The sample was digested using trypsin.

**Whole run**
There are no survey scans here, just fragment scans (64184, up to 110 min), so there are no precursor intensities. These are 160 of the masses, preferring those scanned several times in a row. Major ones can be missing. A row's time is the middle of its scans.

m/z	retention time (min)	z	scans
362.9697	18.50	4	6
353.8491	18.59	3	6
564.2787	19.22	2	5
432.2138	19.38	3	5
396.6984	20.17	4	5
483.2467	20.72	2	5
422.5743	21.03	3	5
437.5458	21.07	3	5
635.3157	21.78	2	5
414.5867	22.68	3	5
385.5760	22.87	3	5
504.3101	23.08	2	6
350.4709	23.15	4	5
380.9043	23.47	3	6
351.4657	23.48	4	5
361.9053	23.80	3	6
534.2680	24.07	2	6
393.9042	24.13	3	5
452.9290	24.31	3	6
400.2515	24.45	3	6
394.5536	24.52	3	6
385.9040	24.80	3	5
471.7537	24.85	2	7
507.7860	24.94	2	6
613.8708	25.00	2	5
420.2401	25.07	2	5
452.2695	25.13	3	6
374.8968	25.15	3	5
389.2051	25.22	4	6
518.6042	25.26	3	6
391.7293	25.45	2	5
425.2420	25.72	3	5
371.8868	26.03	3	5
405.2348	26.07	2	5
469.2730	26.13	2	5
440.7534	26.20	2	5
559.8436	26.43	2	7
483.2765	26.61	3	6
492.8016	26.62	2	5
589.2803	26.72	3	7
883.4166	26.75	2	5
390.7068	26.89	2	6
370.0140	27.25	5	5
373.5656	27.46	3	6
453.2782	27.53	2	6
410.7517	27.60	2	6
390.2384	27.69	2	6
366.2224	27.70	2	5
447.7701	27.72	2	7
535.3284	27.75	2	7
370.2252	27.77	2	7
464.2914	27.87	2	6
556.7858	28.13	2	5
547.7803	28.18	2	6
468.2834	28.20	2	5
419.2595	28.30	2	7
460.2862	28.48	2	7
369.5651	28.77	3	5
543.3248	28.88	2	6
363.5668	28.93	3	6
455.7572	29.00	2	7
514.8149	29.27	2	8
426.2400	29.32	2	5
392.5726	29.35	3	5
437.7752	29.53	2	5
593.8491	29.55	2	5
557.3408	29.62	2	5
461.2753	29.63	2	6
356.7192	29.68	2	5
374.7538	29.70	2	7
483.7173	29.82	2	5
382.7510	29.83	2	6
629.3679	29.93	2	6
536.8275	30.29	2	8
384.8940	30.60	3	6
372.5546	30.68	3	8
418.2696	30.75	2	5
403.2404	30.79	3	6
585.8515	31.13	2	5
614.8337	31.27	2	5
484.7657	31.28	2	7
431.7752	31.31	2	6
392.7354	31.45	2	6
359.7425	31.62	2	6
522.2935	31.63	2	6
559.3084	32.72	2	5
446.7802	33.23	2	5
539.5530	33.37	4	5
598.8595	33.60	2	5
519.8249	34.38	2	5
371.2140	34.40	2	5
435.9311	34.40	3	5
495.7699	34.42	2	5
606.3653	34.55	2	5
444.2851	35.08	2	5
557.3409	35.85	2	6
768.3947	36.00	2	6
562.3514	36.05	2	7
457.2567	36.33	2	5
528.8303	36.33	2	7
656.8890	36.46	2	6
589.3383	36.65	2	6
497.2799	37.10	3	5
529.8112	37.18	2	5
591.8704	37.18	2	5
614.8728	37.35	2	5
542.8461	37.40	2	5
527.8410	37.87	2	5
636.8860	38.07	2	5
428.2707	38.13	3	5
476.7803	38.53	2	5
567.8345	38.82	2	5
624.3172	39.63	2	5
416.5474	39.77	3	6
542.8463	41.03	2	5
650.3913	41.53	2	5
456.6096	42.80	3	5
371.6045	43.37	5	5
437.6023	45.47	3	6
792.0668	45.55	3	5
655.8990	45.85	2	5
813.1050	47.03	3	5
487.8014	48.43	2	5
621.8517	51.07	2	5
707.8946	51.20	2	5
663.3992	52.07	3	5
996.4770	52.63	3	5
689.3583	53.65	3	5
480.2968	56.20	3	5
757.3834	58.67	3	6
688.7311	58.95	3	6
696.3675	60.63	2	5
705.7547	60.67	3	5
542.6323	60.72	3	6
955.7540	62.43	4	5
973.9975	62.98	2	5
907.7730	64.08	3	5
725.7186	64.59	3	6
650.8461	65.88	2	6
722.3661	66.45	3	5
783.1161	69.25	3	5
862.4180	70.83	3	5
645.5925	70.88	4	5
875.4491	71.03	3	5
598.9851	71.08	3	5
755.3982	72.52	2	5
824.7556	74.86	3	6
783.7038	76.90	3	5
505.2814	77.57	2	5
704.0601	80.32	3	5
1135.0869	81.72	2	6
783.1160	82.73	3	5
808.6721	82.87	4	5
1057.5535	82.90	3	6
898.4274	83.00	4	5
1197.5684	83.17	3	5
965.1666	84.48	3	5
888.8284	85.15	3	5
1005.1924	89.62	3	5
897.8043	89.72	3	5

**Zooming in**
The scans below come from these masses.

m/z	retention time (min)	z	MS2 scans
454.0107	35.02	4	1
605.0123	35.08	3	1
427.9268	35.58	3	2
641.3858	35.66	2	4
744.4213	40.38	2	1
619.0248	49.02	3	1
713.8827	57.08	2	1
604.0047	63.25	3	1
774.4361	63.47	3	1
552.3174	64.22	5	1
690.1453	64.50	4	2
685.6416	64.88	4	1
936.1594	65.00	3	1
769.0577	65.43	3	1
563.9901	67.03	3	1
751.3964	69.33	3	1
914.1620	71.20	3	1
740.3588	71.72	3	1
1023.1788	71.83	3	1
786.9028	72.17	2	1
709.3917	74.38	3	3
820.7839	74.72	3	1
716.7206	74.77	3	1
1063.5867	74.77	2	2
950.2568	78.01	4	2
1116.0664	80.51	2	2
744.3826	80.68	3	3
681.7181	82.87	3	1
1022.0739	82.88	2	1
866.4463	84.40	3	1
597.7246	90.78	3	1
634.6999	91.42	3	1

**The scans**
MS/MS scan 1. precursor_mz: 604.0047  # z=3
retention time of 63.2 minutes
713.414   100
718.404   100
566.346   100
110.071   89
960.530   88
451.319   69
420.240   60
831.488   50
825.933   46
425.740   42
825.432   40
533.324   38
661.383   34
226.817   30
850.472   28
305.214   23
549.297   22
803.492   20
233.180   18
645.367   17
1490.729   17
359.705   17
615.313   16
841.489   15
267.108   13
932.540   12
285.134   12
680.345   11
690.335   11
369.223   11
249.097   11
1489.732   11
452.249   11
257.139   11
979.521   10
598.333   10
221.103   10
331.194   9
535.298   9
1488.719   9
Likeliest peptide: [+304.2071]-DIQGLEHFDK[+304.2071], probability 99%
Ion assignments:
110.071 → immonium H
249.097 → int(EH-H2O)
257.139 → int(HF-CO)
267.108 → int(EH)
285.134 → int(HF)
305.214 → cleaved tag
420.240 → b1
425.740 → y4++
451.319 → y1
533.324 → b2
549.297 → b7++
566.346 → y2
598.333 → parent-NH3+++
661.383 → b3
680.345 → b9++
713.414 → y3
718.404 → b4
803.492 → a5
831.488 → b5
850.472 → y4
932.540 → a6
960.530 → b6
979.521 → y5

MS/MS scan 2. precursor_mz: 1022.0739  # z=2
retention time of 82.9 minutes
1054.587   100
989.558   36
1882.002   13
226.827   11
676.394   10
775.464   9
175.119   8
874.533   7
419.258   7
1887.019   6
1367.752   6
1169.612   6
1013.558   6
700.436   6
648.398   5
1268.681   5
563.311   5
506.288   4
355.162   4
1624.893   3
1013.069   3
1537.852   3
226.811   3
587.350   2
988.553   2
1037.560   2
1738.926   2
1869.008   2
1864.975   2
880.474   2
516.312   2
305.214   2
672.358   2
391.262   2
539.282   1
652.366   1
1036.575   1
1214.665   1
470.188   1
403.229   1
Likeliest peptide: [+304.2071]-NSGIVVDPQELALLDR, probability 99%
Ion assignments:
175.119 → y1
305.214 → cleaved tag
355.162 → int(PQE)
391.262 → a1
403.229 → y3
419.258 → b1
470.188 → int(DPQE)
506.288 → b2
516.312 → y4
539.282 → int(PQELA)
563.311 → b3
587.350 → y5
648.398 → a4
652.366 → int(PQELAL)
676.394 → b4
700.436 → y6
775.464 → b5
874.533 → b6
989.558 → b7
1013.069 → parent-H2O++
1013.558 → parent-NH3++
1036.575 → y9-H2O
1037.560 → y9-NH3
1054.587 → y9
1169.612 → y10
1214.665 → b9
1268.681 → y11
1367.752 → y12
1537.852 → y14
1624.893 → y15
1869.008 → b15

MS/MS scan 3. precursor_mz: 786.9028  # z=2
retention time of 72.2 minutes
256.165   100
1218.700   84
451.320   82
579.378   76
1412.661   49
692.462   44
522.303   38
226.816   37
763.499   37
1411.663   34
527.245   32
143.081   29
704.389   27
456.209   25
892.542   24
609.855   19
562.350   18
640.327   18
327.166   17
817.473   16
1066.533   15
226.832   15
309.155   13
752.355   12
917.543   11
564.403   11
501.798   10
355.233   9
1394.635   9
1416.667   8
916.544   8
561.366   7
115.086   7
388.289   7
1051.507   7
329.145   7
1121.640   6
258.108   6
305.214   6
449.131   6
Likeliest peptide: [+304.2071]-SDNMIADTVFR, probability 90%
Ion assignments:
305.214 → cleaved tag
522.303 → y4
752.355 → b4
1051.507 → b7
1066.533 → y9
Probable co-eluting peptide: [+304.2071]-AAGAELVGM[+15.9949]EDLADQIK[+304.2071], 3+, precursor 785.76. Ions: y1 451.320, y2 564.403, y3 692.462, b5 704.389, b6 817.473, b7 916.544

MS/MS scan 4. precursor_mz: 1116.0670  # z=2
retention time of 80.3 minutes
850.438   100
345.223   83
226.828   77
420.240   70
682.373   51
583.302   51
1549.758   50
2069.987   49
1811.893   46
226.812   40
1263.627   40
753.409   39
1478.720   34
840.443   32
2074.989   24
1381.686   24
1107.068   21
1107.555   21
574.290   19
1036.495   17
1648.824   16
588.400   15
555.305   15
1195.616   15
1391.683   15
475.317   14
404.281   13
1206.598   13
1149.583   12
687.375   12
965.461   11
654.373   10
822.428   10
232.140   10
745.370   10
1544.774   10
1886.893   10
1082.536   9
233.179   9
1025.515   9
Likeliest peptide: [+304.2071]-DYVASQGGLADYINDIGR, probability 99%
Ion assignments:
232.140 → y2
345.223 → y3
420.240 → b1
555.305 → a2
574.290 → y5
583.302 → b2
654.373 → a3
682.373 → b3
687.375 → y6
753.409 → b4
822.428 → b5-H2O
840.443 → b5
850.438 → y7
965.461 → y8
1025.515 → b7
1036.495 → y9
1082.536 → b8
1107.068 → parent-H2O++
1107.555 → parent-NH3++
1149.583 → y10
1195.616 → b9
1206.598 → y11
1263.627 → y12
1381.686 → b11
1391.683 → y13
1478.720 → y14
1549.758 → y15
1648.824 → y16
1811.893 → y17
1886.893 → b15

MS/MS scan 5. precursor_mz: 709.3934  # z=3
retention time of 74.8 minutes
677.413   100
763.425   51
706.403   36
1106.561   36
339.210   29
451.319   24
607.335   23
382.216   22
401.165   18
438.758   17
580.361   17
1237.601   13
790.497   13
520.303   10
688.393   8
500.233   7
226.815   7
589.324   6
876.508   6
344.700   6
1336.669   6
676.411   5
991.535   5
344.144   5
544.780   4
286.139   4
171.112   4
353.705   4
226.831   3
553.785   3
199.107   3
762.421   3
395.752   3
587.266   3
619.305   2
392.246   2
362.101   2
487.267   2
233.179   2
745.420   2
Likeliest peptide: [+304.2071]-SGASVGIDDMVIPEK[+304.2071], probability 99%
Ion assignments:
171.112 → int(GI)
286.139 → int(GID)
339.210 → y3++
344.144 → int(IDD)
362.101 → int(DDM)
392.246 → b1
395.752 → y4++
401.165 → int(GIDD)
451.319 → y1
520.303 → b3
580.361 → y2
589.324 → b4-H2O
607.335 → b4
677.413 → y3
688.393 → b5-H2O
706.403 → b5
745.420 → b6-H2O
763.425 → b6
790.497 → y4
876.508 → b7
991.535 → b8
1106.561 → b9
1237.601 → b10
1336.669 → b11

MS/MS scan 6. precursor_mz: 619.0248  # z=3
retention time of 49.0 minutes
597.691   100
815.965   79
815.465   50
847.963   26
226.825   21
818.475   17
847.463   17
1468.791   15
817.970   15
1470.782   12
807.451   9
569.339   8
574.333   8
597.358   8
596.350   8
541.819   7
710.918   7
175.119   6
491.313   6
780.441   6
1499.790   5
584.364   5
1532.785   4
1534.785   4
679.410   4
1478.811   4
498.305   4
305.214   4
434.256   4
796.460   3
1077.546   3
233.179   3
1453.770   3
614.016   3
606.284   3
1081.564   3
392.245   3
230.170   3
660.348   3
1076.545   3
Likeliest peptide: [+304.2071]-EK[+304.2071]ESLPQM[+15.9949]LR, probability 90%
Ion assignments:
175.119 → y1
305.214 → cleaved tag
434.256 → b1
498.305 → b3++
541.819 → b4++
596.350 → y5-CH4SO
597.691 → parent-CH4SO+++
660.348 → y5
710.918 → b7++

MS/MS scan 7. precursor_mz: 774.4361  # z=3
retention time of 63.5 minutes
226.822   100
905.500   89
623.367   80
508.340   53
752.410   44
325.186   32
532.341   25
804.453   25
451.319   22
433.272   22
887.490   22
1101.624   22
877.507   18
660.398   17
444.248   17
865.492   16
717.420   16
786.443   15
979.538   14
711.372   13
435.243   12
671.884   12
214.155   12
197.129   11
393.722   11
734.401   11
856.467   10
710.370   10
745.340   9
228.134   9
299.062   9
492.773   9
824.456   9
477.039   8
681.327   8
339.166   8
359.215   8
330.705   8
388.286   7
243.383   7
Likeliest peptide: [+304.2071]-QVQGSTPVQLNLEN[+0.9840]GK[+304.2071], probability 99%
Ion assignments:
197.129 → int(PV)
228.134 → int(VQ)
325.186 → int(PVQ)
433.272 → b1
451.319 → y1
508.340 → y2
532.341 → b2
623.367 → y3
660.398 → b3
717.420 → b4
734.401 → y4-H2O
752.410 → y4
786.443 → b5-H2O
804.453 → b5
865.492 → y5
877.507 → a6
887.490 → b6-H2O
905.500 → b6
979.538 → y6
1101.624 → b8

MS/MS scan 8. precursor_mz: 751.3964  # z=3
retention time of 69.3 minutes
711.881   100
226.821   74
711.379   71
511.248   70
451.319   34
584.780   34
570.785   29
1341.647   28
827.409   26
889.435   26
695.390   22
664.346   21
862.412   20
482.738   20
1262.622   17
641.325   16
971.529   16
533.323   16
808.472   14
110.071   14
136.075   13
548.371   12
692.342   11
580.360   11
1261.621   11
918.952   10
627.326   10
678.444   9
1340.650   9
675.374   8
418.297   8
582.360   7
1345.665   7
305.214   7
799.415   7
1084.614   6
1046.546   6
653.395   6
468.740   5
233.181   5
Likeliest peptide: [+304.2071]-TEEYHGFIYIDEK[+304.2071], probability 99%
Ion assignments:
110.071 → immonium H
136.075 → immonium Y
305.214 → cleaved tag
451.319 → y1
482.738 → b5++
511.248 → b6++
580.360 → y2
584.780 → b7++
641.325 → b8++
664.346 → b3
695.390 → y3
799.415 → a4
808.472 → y4
827.409 → b4
971.529 → y5
1084.614 → y6

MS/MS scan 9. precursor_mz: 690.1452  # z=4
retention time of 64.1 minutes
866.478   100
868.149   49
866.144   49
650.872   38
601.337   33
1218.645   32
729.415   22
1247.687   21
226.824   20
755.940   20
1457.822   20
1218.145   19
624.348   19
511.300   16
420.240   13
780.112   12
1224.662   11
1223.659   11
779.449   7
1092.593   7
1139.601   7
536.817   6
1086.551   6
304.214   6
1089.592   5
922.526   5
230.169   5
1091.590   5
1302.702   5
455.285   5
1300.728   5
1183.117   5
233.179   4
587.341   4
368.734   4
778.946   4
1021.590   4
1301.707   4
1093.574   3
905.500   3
Likeliest peptide: [+304.2071]-DGK[+304.2071]YEVPLPEVGEEK[+304.2071]R, probability 99%
Ion assignments:
304.214 → y2++
368.734 → y3++
420.240 → b1
455.285 → b3++
511.300 → y6++
536.817 → b4++
601.337 → b5++
624.348 → y8++
650.872 → b6++
729.415 → y10++
755.940 → b8++
778.946 → y11++
779.449 → y11++ 13C
780.112 → y15+++
905.500 → y5-NH3
922.526 → y5
1021.590 → y6
1247.687 → y8
1300.728 → b6
1457.822 → y10

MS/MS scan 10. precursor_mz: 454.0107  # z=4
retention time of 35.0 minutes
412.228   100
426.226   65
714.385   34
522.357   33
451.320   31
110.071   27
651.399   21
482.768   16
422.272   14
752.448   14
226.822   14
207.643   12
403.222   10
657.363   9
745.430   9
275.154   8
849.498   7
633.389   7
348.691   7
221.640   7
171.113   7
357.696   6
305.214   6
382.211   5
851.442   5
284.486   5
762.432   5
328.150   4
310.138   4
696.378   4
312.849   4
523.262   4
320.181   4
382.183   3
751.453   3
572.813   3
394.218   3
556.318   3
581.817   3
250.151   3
Likeliest peptide: [+304.2071]-HGGTGHLPTEAK[+304.2071], probability 99%
Ion assignments:
110.071 → immonium H
221.640 → b1++
250.151 → b2++
284.486 → b6+++
305.214 → cleaved tag
310.138 → int(PTE-H2O)
320.181 → b4-H2O++
328.150 → int(PTE)
348.691 → b5-H2O++
357.696 → b5++
426.226 → b6++
451.320 → y1
482.768 → b7++
522.357 → y2
556.318 → b3
572.813 → b9-H2O++
581.817 → b9++
633.389 → y3-H2O
651.399 → y3
657.363 → b4
696.378 → b5-H2O
714.385 → b5
752.448 → y4
849.498 → y5
851.442 → b6

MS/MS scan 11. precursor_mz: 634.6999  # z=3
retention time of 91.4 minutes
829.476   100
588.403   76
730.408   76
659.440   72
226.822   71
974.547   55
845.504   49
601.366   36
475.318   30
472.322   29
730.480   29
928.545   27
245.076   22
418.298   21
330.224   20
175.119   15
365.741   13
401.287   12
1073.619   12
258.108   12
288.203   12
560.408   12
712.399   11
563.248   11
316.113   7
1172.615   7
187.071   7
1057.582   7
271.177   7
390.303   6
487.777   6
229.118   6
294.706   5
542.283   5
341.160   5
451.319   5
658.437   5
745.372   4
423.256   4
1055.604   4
Likeliest peptide: [+304.2071]-IGLAADEVVEEALLR, probability 99%
Ion assignments:
175.119 → y1
187.071 → int(AD)
229.118 → int(EV)
245.076 → int(DE)
258.108 → int(AAD)
271.177 → y2-NH3
288.203 → y2
316.113 → int(ADE)
390.303 → a1
401.287 → y3
418.298 → b1
472.322 → y4
475.318 → b2
560.408 → a3
588.403 → b3
601.366 → y5
659.440 → b4
712.399 → y6-H2O
730.408 → y6
730.480 → b5
829.476 → y7
845.504 → b6
928.545 → y8
974.547 → b7
1055.604 → b8-H2O
1057.582 → y9
1073.619 → b8
1172.615 → y10

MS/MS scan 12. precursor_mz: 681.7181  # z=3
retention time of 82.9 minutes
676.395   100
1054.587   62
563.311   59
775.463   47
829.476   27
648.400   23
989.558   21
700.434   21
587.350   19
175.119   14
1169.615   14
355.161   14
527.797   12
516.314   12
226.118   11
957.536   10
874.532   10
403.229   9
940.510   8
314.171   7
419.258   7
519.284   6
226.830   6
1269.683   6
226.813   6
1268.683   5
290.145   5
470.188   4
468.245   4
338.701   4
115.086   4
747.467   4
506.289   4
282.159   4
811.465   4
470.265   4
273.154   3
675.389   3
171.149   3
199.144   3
The same neutral mass as scan 2, in a different charge state and at about the same time. The peaks in common include that scan's y1, y3, y4, y5, y6, y9, y10 and y11.
Likeliest peptide: [+304.2071]-NSGIVVDPQELALLDR, probability 99%
Ion assignments:
171.149 → int(VV-CO)
175.119 → y1
199.144 → int(VV)
226.118 → int(PQ)
290.145 → y2
314.171 → int(VVD)
355.161 → int(PQE)
403.229 → y3
419.258 → b1
468.245 → int(PQEL)
470.188 → int(DPQE)
470.265 → y8-H2O++
506.289 → b2
516.314 → y4
519.284 → y9-NH3++
527.797 → y9++
563.311 → b3
587.350 → y5
648.400 → a4
676.395 → b4
700.434 → y6
747.467 → a5
775.463 → b5
811.465 → y7-H2O
829.476 → y7
874.532 → b6
940.510 → y8-NH3
957.536 → y8
989.558 → b7
1054.587 → y9
1169.615 → y10
1268.683 → y11
1269.683 → y11 13C

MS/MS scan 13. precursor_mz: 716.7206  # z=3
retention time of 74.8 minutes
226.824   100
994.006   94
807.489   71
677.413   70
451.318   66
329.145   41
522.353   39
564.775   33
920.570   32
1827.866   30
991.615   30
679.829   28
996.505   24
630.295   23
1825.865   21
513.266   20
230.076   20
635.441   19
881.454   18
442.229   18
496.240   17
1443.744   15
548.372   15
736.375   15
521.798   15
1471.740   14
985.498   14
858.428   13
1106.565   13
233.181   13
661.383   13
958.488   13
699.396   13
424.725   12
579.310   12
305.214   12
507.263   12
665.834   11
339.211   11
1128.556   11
Likeliest peptide: unassigned

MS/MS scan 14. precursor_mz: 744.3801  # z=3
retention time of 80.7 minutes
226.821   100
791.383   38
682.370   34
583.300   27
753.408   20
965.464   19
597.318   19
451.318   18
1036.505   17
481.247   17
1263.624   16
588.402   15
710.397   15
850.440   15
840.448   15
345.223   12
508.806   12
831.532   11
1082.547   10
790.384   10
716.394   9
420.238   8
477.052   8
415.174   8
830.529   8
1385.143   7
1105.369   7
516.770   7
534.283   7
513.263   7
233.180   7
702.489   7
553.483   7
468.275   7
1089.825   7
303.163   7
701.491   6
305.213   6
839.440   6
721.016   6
The same neutral mass as scan 4, in a different charge state and at about the same time. The peaks in common include that scan's b4, b5, b8, y3, y7, y8, y9 and y12.
Likeliest peptide: [+304.2071]-DYVASQGGLADYINDIGR, probability 99%
Ion assignments:
305.213 → cleaved tag
345.223 → y3
420.238 → b1
583.300 → b2
682.370 → b3
753.408 → b4
840.448 → b5
850.440 → y7
965.464 → y8
1036.505 → y9
1082.547 → b8
1263.624 → y12
Probable co-eluting peptide: [+304.2071]-VALIENAEFVEGSDK[+304.2071], 3+, precursor 743.75. Ions: y1 451.318, b3 588.402, y4 710.397, b5 830.529, y5 839.440

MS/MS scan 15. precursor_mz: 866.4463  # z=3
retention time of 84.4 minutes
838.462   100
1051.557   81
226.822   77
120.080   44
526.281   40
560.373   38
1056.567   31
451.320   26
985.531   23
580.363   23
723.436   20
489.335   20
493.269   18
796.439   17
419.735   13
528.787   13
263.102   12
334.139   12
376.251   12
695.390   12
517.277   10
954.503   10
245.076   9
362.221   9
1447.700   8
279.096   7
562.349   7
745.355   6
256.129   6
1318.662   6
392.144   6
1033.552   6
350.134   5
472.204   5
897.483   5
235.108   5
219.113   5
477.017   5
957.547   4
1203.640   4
Likeliest peptide: [+304.2071]-AIAYDFAFDEVPGTTDEK[+304.2071], probability 99%
Ion assignments:
120.080 → immonium F
219.113 → int(FA)
235.108 → int(AY)
245.076 → int(DE)
256.129 → int(PGT)
263.102 → int(DF)
279.096 → int(YD)
334.139 → int(DFA)
350.134 → int(AYD)
376.251 → b1
392.144 → int(FDE)
451.320 → y1
472.204 → int(PGTTD)
489.335 → b2
517.277 → y7-H2O++
526.281 → y7++
560.373 → b3
562.349 → y2-H2O
580.363 → y2
695.390 → y3
723.436 → b4
796.439 → y4
838.462 → b5
897.483 → y5
954.503 → y6
985.531 → b6
1033.552 → y7-H2O
1051.557 → y7
1056.567 → b7
1203.640 → b8
1318.662 → b9
1447.700 → b10

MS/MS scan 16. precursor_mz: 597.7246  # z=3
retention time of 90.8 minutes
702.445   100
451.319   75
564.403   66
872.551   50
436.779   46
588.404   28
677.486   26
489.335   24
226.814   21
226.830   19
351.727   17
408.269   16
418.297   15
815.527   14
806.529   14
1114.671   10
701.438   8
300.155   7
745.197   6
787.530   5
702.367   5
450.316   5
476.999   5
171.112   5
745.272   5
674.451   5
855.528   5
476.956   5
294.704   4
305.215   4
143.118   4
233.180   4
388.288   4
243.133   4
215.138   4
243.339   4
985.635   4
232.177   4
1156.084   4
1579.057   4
Likeliest peptide: [+304.2071]-LAVNIGLEILK[+304.2071], probability 99%
Ion assignments:
143.118 → int(AV-CO)
171.112 → int(AV)
215.138 → int(LE-CO)
243.133 → int(LE)
300.155 → int(GLE)
305.215 → cleaved tag
418.297 → b1
451.319 → y1
489.335 → b2
564.403 → y2
588.404 → b3
674.451 → a4
677.486 → y3
702.445 → b4
787.530 → a5
806.529 → y4
815.527 → b5
855.528 → b6-NH3
872.551 → b6
985.635 → b7
1114.671 → b8

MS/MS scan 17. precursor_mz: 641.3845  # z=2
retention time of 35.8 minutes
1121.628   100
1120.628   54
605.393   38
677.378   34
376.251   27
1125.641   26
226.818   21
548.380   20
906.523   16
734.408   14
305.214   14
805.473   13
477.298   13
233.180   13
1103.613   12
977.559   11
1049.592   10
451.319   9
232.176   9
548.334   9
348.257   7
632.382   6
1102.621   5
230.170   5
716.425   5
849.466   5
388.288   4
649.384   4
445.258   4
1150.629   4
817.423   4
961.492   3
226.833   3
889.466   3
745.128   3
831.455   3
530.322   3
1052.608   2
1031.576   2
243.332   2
Likeliest peptide: [+304.2071]-ATAEGPK[+304.2071], probability 99%
Ion assignments:
305.214 → cleaved tag
348.257 → a1
376.251 → b1
451.319 → y1
477.298 → b2
530.322 → b3-H2O
548.334 → b3
605.393 → y3
632.382 → parent-H2O++
649.384 → a4
677.378 → b4
716.425 → y4-H2O
805.473 → y5
831.455 → b6
906.523 → y6

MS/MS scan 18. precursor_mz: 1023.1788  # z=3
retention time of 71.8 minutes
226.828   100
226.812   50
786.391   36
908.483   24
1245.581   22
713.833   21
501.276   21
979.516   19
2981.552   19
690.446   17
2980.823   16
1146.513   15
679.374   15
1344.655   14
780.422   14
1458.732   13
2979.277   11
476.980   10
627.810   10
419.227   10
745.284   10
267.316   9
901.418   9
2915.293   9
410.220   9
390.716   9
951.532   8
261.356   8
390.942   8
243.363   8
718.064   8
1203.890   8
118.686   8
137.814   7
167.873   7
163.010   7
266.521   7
Likeliest peptide: [+304.2071]-NM[+15.9949]ITGAAQM[+15.9949]DGAILVVSSADGPMPQTR, probability 90%
Ion assignments:
501.276 → y4
679.374 → b3
780.422 → b4
786.391 → y7
901.418 → y8
908.483 → b6
979.516 → b7
1146.513 → y11
1245.581 → y12
1344.655 → y13

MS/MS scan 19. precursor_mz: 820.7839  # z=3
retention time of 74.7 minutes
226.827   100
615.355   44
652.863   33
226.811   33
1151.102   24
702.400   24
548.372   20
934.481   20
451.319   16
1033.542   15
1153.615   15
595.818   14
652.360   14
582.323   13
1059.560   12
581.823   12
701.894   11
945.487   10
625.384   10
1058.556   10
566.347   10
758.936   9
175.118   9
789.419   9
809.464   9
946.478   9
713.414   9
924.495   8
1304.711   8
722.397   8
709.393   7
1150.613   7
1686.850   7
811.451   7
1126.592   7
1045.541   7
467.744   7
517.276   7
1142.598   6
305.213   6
Likeliest peptide: [+304.2071]-LDRDSEGLLVLTNDGALQAR, probability 90%
Ion assignments:
175.118 → y1
305.213 → cleaved tag
595.818 → b8++
615.355 → y6
652.360 → b9++
701.894 → b10++
1058.556 → y10
1059.560 → y10 13C

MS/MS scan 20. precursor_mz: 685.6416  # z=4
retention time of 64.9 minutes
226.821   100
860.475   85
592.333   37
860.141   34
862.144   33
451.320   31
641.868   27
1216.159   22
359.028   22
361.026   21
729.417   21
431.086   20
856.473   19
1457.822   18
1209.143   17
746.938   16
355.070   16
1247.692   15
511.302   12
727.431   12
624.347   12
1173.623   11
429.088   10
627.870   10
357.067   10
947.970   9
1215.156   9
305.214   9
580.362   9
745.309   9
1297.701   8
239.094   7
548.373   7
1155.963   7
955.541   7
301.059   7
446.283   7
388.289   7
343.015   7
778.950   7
Likeliest peptide: [+304.2071]-D[-18.0106]GK[+304.2071]YEVPLPEVGEEK[+304.2071]R, probability 35%
Ion assignments:
305.214 → cleaved tag
446.283 → b3++
511.302 → y6++
592.333 → b5++
624.347 → y8++
641.868 → b6++
729.417 → y10++
746.938 → b8++
778.950 → y11++
1247.692 → y8
1457.822 → y10

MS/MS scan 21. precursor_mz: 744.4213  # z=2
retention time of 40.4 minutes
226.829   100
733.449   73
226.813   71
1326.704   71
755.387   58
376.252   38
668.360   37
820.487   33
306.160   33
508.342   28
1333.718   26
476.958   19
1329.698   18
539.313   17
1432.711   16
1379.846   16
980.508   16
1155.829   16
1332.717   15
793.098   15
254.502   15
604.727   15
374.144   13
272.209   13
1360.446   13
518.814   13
Likeliest peptide: [+304.2071]-AYESPQGK[+304.2071], probability 98%
Ion assignments:
376.252 → b1
508.342 → y2
539.313 → b2
668.360 → b3
733.449 → y4
755.387 → b4
820.487 → y5
980.508 → b6

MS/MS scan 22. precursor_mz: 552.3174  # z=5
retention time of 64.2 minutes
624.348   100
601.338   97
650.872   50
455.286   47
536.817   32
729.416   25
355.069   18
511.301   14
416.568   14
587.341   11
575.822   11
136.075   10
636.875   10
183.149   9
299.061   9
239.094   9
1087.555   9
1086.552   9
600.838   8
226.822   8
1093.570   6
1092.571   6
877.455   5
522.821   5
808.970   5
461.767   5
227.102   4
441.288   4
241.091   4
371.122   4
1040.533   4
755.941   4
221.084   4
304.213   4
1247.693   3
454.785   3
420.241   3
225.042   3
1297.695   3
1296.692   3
The same neutral mass as scan 9, at another charge and at about the same time. The peaks in common include scan 9's b5++, b6++, b8++, y2++, y6++, y8, y8++ and y10++.
Likeliest peptide: [+304.2071]-DGK[+304.2071]YEVPLPEVGEEK[+304.2071]R, probability 99%
Ion assignments:
136.075 → immonium Y
227.102 → int(PE)
304.213 → y2++
416.568 → y8+++
420.241 → b1
455.286 → b3++
461.767 → y5++
511.301 → y6++
536.817 → b4++
575.822 → y7++
601.338 → b5++
624.348 → y8++
650.872 → b6++
729.416 → y10++
755.941 → b8++
1247.693 → y8

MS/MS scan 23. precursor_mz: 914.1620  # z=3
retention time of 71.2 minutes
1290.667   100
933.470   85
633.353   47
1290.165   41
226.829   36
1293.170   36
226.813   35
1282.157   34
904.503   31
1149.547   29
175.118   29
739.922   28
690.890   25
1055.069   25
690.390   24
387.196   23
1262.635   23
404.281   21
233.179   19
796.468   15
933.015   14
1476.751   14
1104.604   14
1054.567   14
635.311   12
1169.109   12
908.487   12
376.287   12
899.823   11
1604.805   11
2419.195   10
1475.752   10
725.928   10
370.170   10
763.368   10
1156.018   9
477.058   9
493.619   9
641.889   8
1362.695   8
Likeliest peptide: [+304.2071]-VNDAK[+304.2071]ENVLTDGIQTFPDR, probability 99%
Ion assignments:
175.118 → y1
370.170 → y3-NH3
376.287 → a1
387.196 → y3
404.281 → b1
633.353 → b3
635.311 → y5
690.390 → b7++
690.890 → b7++ 13C
739.922 → b8++
763.368 → y6
796.468 → b9++
904.503 → b11++
908.487 → parent-NH3+++
933.015 → b12++
933.470 → y8
1054.567 → y16++
1055.069 → y16++ 13C
1149.547 → y10
1169.109 → y18++
1262.635 → y11
1475.752 → y13
1476.751 → y13 13C
1604.805 → y14

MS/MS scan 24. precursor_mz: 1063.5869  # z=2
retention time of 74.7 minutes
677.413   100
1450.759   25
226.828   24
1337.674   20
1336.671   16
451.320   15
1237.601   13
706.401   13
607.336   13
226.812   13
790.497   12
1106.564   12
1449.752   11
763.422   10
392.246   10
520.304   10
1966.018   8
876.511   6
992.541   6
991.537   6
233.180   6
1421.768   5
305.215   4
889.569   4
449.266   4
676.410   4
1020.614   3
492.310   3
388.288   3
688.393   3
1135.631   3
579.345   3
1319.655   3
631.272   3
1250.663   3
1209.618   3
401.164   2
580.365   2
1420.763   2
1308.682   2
Same neutral mass as scan 5, in a different charge state and at about the same time. The peaks in common include scan 5's b8, b9, b10, b11, y1, y2, y3 and y4.
Likeliest peptide: [+304.2071]-SGASVGIDDMVIPEK[+304.2071], probability 99%
Ion assignments:
305.215 → cleaved tag
392.246 → b1
401.164 → int(GIDD)
449.266 → b2
451.320 → y1
492.310 → a3
520.304 → b3
579.345 → a4
580.365 → y2
607.336 → b4
677.413 → y3
688.393 → b5-H2O
706.401 → b5
763.422 → b6
790.497 → y4
876.511 → b7
889.569 → y5
991.537 → b8
992.541 → b8 13C
1020.614 → y6
1106.564 → b9
1135.631 → y7
1237.601 → b10
1250.663 → y8
1308.682 → a11
1336.671 → b11
1337.674 → b11 13C
1420.763 → y10
1421.768 → a12
1449.752 → b12

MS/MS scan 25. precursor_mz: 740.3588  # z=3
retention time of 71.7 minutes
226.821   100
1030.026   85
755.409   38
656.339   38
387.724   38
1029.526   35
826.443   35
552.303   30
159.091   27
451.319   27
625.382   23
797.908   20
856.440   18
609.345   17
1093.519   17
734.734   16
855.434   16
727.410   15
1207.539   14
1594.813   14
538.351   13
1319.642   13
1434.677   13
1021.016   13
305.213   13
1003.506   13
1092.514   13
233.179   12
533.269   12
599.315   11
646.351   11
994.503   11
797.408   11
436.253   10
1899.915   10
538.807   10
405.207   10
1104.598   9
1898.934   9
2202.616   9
Likeliest peptide: [+304.2071]-MYGVAWDSTEEIQTER, probability 99%
Ion assignments:
159.091 → immonium W
305.213 → cleaved tag
405.207 → y3
436.253 → b1
533.269 → y4
599.315 → b2
646.351 → y5
656.339 → b3
727.410 → a4
755.409 → b4
826.443 → b5
994.503 → b6-H2O
1092.514 → y9
1093.519 → y9 13C
1207.539 → y10

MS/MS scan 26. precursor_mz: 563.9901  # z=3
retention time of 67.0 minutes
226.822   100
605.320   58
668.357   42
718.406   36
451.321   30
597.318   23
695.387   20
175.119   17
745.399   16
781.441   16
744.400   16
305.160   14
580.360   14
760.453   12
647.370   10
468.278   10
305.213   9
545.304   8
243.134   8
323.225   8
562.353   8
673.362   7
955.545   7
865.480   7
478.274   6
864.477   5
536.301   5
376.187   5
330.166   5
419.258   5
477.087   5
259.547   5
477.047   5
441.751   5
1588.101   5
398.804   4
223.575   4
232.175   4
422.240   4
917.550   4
Likeliest peptide: [+304.2071]-YEALTLDEK[+304.2071], probability 99%
Ion assignments:
305.213 → cleaved tag
330.166 → int(TLD)
451.321 → y1
468.278 → b1
562.353 → y2-H2O
580.360 → y2
597.318 → b2
668.357 → b3
695.387 → y3
781.441 → b4
864.477 → b5-H2O

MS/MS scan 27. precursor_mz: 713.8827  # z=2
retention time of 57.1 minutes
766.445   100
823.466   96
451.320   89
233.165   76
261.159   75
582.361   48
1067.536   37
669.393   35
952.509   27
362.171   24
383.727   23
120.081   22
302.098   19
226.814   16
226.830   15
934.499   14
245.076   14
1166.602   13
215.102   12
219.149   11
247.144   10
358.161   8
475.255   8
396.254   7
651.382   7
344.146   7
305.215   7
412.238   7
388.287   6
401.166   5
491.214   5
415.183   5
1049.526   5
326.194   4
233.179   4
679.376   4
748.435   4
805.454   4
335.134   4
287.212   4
Likeliest peptide: IFVDEGPSMK[+304.2071], probability 99%
Ion assignments:
120.081 → immonium F
215.102 → int(VD)
219.149 → int(FV-CO)
233.165 → a2
245.076 → int(DE)
247.144 → int(FV)
261.159 → b2
302.098 → int(DEG)
305.215 → cleaved tag
344.146 → int(VDE)
362.171 → int(FVD)
401.166 → int(VDEG)
412.238 → y5++
451.320 → y1
475.255 → b4
491.214 → int(FVDE)
582.361 → y2
651.382 → y3-H2O
669.393 → y3
748.435 → y4-H2O
766.445 → y4
805.454 → y5-H2O
823.466 → y5
934.499 → y6-H2O
952.509 → y6
1049.526 → y7-H2O
1067.536 → y7
1166.602 → y8

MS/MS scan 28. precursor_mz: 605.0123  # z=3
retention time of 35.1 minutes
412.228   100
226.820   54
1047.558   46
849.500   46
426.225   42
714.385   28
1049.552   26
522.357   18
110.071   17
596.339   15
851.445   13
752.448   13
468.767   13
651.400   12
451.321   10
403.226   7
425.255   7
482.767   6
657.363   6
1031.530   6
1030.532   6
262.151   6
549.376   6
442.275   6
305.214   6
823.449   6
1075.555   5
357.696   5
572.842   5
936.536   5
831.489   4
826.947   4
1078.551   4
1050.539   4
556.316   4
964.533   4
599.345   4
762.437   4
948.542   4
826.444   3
Same neutral mass as scan 10, at another charge and at about the same time. Recurring here: that scan's b6, b6++, b7++, y1, y2, y3, y4 and y5.
Likeliest peptide: [+304.2071]-HGGTGHLPTEAK[+304.2071], probability 99%
Ion assignments:
110.071 → immonium H
305.214 → cleaved tag
357.696 → b5++
425.255 → y5++
426.225 → b6++
442.275 → b1
451.321 → y1
482.767 → b7++
522.357 → y2
556.316 → b3
651.400 → y3
657.363 → b4
714.385 → b5
752.448 → y4
823.449 → a6
831.489 → y5-H2O
849.500 → y5
851.445 → b6
936.536 → a7
964.533 → b7

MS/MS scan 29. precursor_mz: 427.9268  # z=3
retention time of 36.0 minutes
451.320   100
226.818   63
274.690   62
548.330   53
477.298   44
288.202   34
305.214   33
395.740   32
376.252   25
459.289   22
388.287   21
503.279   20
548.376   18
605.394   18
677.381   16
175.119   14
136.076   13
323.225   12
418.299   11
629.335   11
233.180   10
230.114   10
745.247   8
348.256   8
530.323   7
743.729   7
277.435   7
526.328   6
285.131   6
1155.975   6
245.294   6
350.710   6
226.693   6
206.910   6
Same neutral mass as scan 17, in a different charge state and at about the same time. Recurring here: that scan's b1, b2, b3, b4, y1 and y3.
Likeliest peptide: [+304.2071]-ATAEGPK[+304.2071], probability 99%
Ion assignments:
274.690 → y2++
305.214 → cleaved tag
348.256 → a1
376.252 → b1
451.320 → y1
459.289 → b2-H2O
477.298 → b2
530.323 → b3-H2O
548.330 → b3
548.376 → y2
605.394 → y3
677.381 → b4

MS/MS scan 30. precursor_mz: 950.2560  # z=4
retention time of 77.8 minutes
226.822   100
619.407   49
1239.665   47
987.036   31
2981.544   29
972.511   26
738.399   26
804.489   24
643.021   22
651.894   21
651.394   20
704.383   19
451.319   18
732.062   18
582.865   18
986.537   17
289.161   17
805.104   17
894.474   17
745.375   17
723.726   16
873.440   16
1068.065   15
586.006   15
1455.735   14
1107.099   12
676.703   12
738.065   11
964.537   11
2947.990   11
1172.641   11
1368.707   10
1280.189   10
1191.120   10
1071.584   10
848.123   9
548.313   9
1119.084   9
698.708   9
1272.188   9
Likeliest peptide: [+304.2071]-K[+304.2071]IAENHPDQLGDTTTLSEPAVVQELVDNR, probability 90%
Ion assignments:
289.161 → y2
582.865 → b5++
643.021 → b12+++
651.394 → b6++
651.894 → b6++ 13C
676.703 → b13+++
745.375 → y6
873.440 → y7
972.511 → y8
1071.584 → y9
1107.099 → b15-NH3++
1239.665 → y11
1280.189 → b18++
1368.707 → y12
1455.735 → y13

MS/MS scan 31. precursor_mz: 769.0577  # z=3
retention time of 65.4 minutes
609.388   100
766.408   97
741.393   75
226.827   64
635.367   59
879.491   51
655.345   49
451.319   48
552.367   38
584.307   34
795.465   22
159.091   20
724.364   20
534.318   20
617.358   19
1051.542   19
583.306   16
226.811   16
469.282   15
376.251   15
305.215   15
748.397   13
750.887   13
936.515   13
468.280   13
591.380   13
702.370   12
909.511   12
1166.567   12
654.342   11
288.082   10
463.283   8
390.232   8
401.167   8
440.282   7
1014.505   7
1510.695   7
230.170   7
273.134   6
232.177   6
Likeliest peptide: [+304.2071]-ASATMIGDDETNWGTK[+304.2071], probability 99%
Ion assignments:
159.091 → immonium W
288.082 → int(GDD)
305.215 → cleaved tag
376.251 → b1
401.167 → int(IGDD)
451.319 → y1
463.283 → b2
534.318 → b3
552.367 → y2
591.380 → y3-H2O
609.388 → y3
617.358 → b4-H2O
635.367 → b4
748.397 → b5-H2O
766.408 → b5
795.465 → y4
879.491 → b6
909.511 → y5
936.515 → b7
1051.542 → b8
1166.567 → b9
1510.695 → b12

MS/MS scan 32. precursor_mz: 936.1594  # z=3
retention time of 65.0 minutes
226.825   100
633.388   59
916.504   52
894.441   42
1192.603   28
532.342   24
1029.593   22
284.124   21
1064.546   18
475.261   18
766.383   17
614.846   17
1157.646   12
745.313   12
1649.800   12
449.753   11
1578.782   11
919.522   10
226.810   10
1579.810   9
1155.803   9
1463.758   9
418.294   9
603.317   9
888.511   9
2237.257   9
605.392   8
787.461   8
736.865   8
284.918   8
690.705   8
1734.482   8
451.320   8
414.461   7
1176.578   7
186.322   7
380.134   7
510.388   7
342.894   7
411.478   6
Likeliest peptide: [+304.2071]-LNTPGELQAN[+0.9840]GTIQAVQYQGAATR, probability 90%
Ion assignments:
284.124 → int(PGE)
418.294 → b1
475.261 → y5
532.342 → b2
603.317 → y6
605.392 → a3
633.388 → b3
766.383 → y7
787.461 → b5
888.511 → a6
894.441 → y8
916.504 → b6
1029.593 → b7
1064.546 → y10
1157.646 → b8
1192.603 → y11
1463.758 → y14
1578.782 → y15

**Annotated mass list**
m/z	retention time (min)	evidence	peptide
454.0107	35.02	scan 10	[+304.2071]-HGGTGHLPTEAK[+304.2071]
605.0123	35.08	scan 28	[+304.2071]-HGGTGHLPTEAK[+304.2071]
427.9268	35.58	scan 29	[+304.2071]-ATAEGPK[+304.2071]
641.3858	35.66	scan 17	[+304.2071]-ATAEGPK[+304.2071]
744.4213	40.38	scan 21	[+304.2071]-AYESPQGK[+304.2071]
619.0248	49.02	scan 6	[+304.2071]-EK[+304.2071]ESLPQM[+15.9949]LR
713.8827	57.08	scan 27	IFVDEGPSMK[+304.2071]
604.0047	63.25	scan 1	[+304.2071]-DIQGLEHFDK[+304.2071]
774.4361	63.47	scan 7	[+304.2071]-QVQGSTPVQLNLEN[+0.9840]GK[+304.2071]
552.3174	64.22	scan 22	[+304.2071]-DGK[+304.2071]YEVPLPEVGEEK[+304.2071]R
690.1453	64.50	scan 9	[+304.2071]-DGK[+304.2071]YEVPLPEVGEEK[+304.2071]R
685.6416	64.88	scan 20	[+304.2071]-D[-18.0106]GK[+304.2071]YEVPLPEVGEEK[+304.2071]R (only a guess)
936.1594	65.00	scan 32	[+304.2071]-LNTPGELQAN[+0.9840]GTIQAVQYQGAATR
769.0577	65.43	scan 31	[+304.2071]-ASATMIGDDETNWGTK[+304.2071]
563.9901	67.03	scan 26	[+304.2071]-YEALTLDEK[+304.2071]
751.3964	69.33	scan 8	[+304.2071]-TEEYHGFIYIDEK[+304.2071]
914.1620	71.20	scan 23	[+304.2071]-VNDAK[+304.2071]ENVLTDGIQTFPDR
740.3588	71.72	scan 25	[+304.2071]-MYGVAWDSTEEIQTER
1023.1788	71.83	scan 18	[+304.2071]-NM[+15.9949]ITGAAQM[+15.9949]DGAILVVSSADGPMPQTR
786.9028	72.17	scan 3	[+304.2071]-SDNMIADTVFR
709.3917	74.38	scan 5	[+304.2071]-SGASVGIDDMVIPEK[+304.2071]
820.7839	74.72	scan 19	[+304.2071]-LDRDSEGLLVLTNDGALQAR
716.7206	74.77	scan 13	no label
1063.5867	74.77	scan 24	[+304.2071]-SGASVGIDDMVIPEK[+304.2071]
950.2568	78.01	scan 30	[+304.2071]-K[+304.2071]IAENHPDQLGDTTTLSEPAVVQELVDNR
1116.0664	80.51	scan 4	[+304.2071]-DYVASQGGLADYINDIGR
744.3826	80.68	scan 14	[+304.2071]-DYVASQGGLADYINDIGR
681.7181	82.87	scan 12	[+304.2071]-NSGIVVDPQELALLDR
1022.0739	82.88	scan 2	[+304.2071]-NSGIVVDPQELALLDR
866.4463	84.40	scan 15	[+304.2071]-AIAYDFAFDEVPGTTDEK[+304.2071]
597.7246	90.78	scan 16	[+304.2071]-LAVNIGLEILK[+304.2071]
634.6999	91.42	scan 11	[+304.2071]-IGLAADEVVEEALLR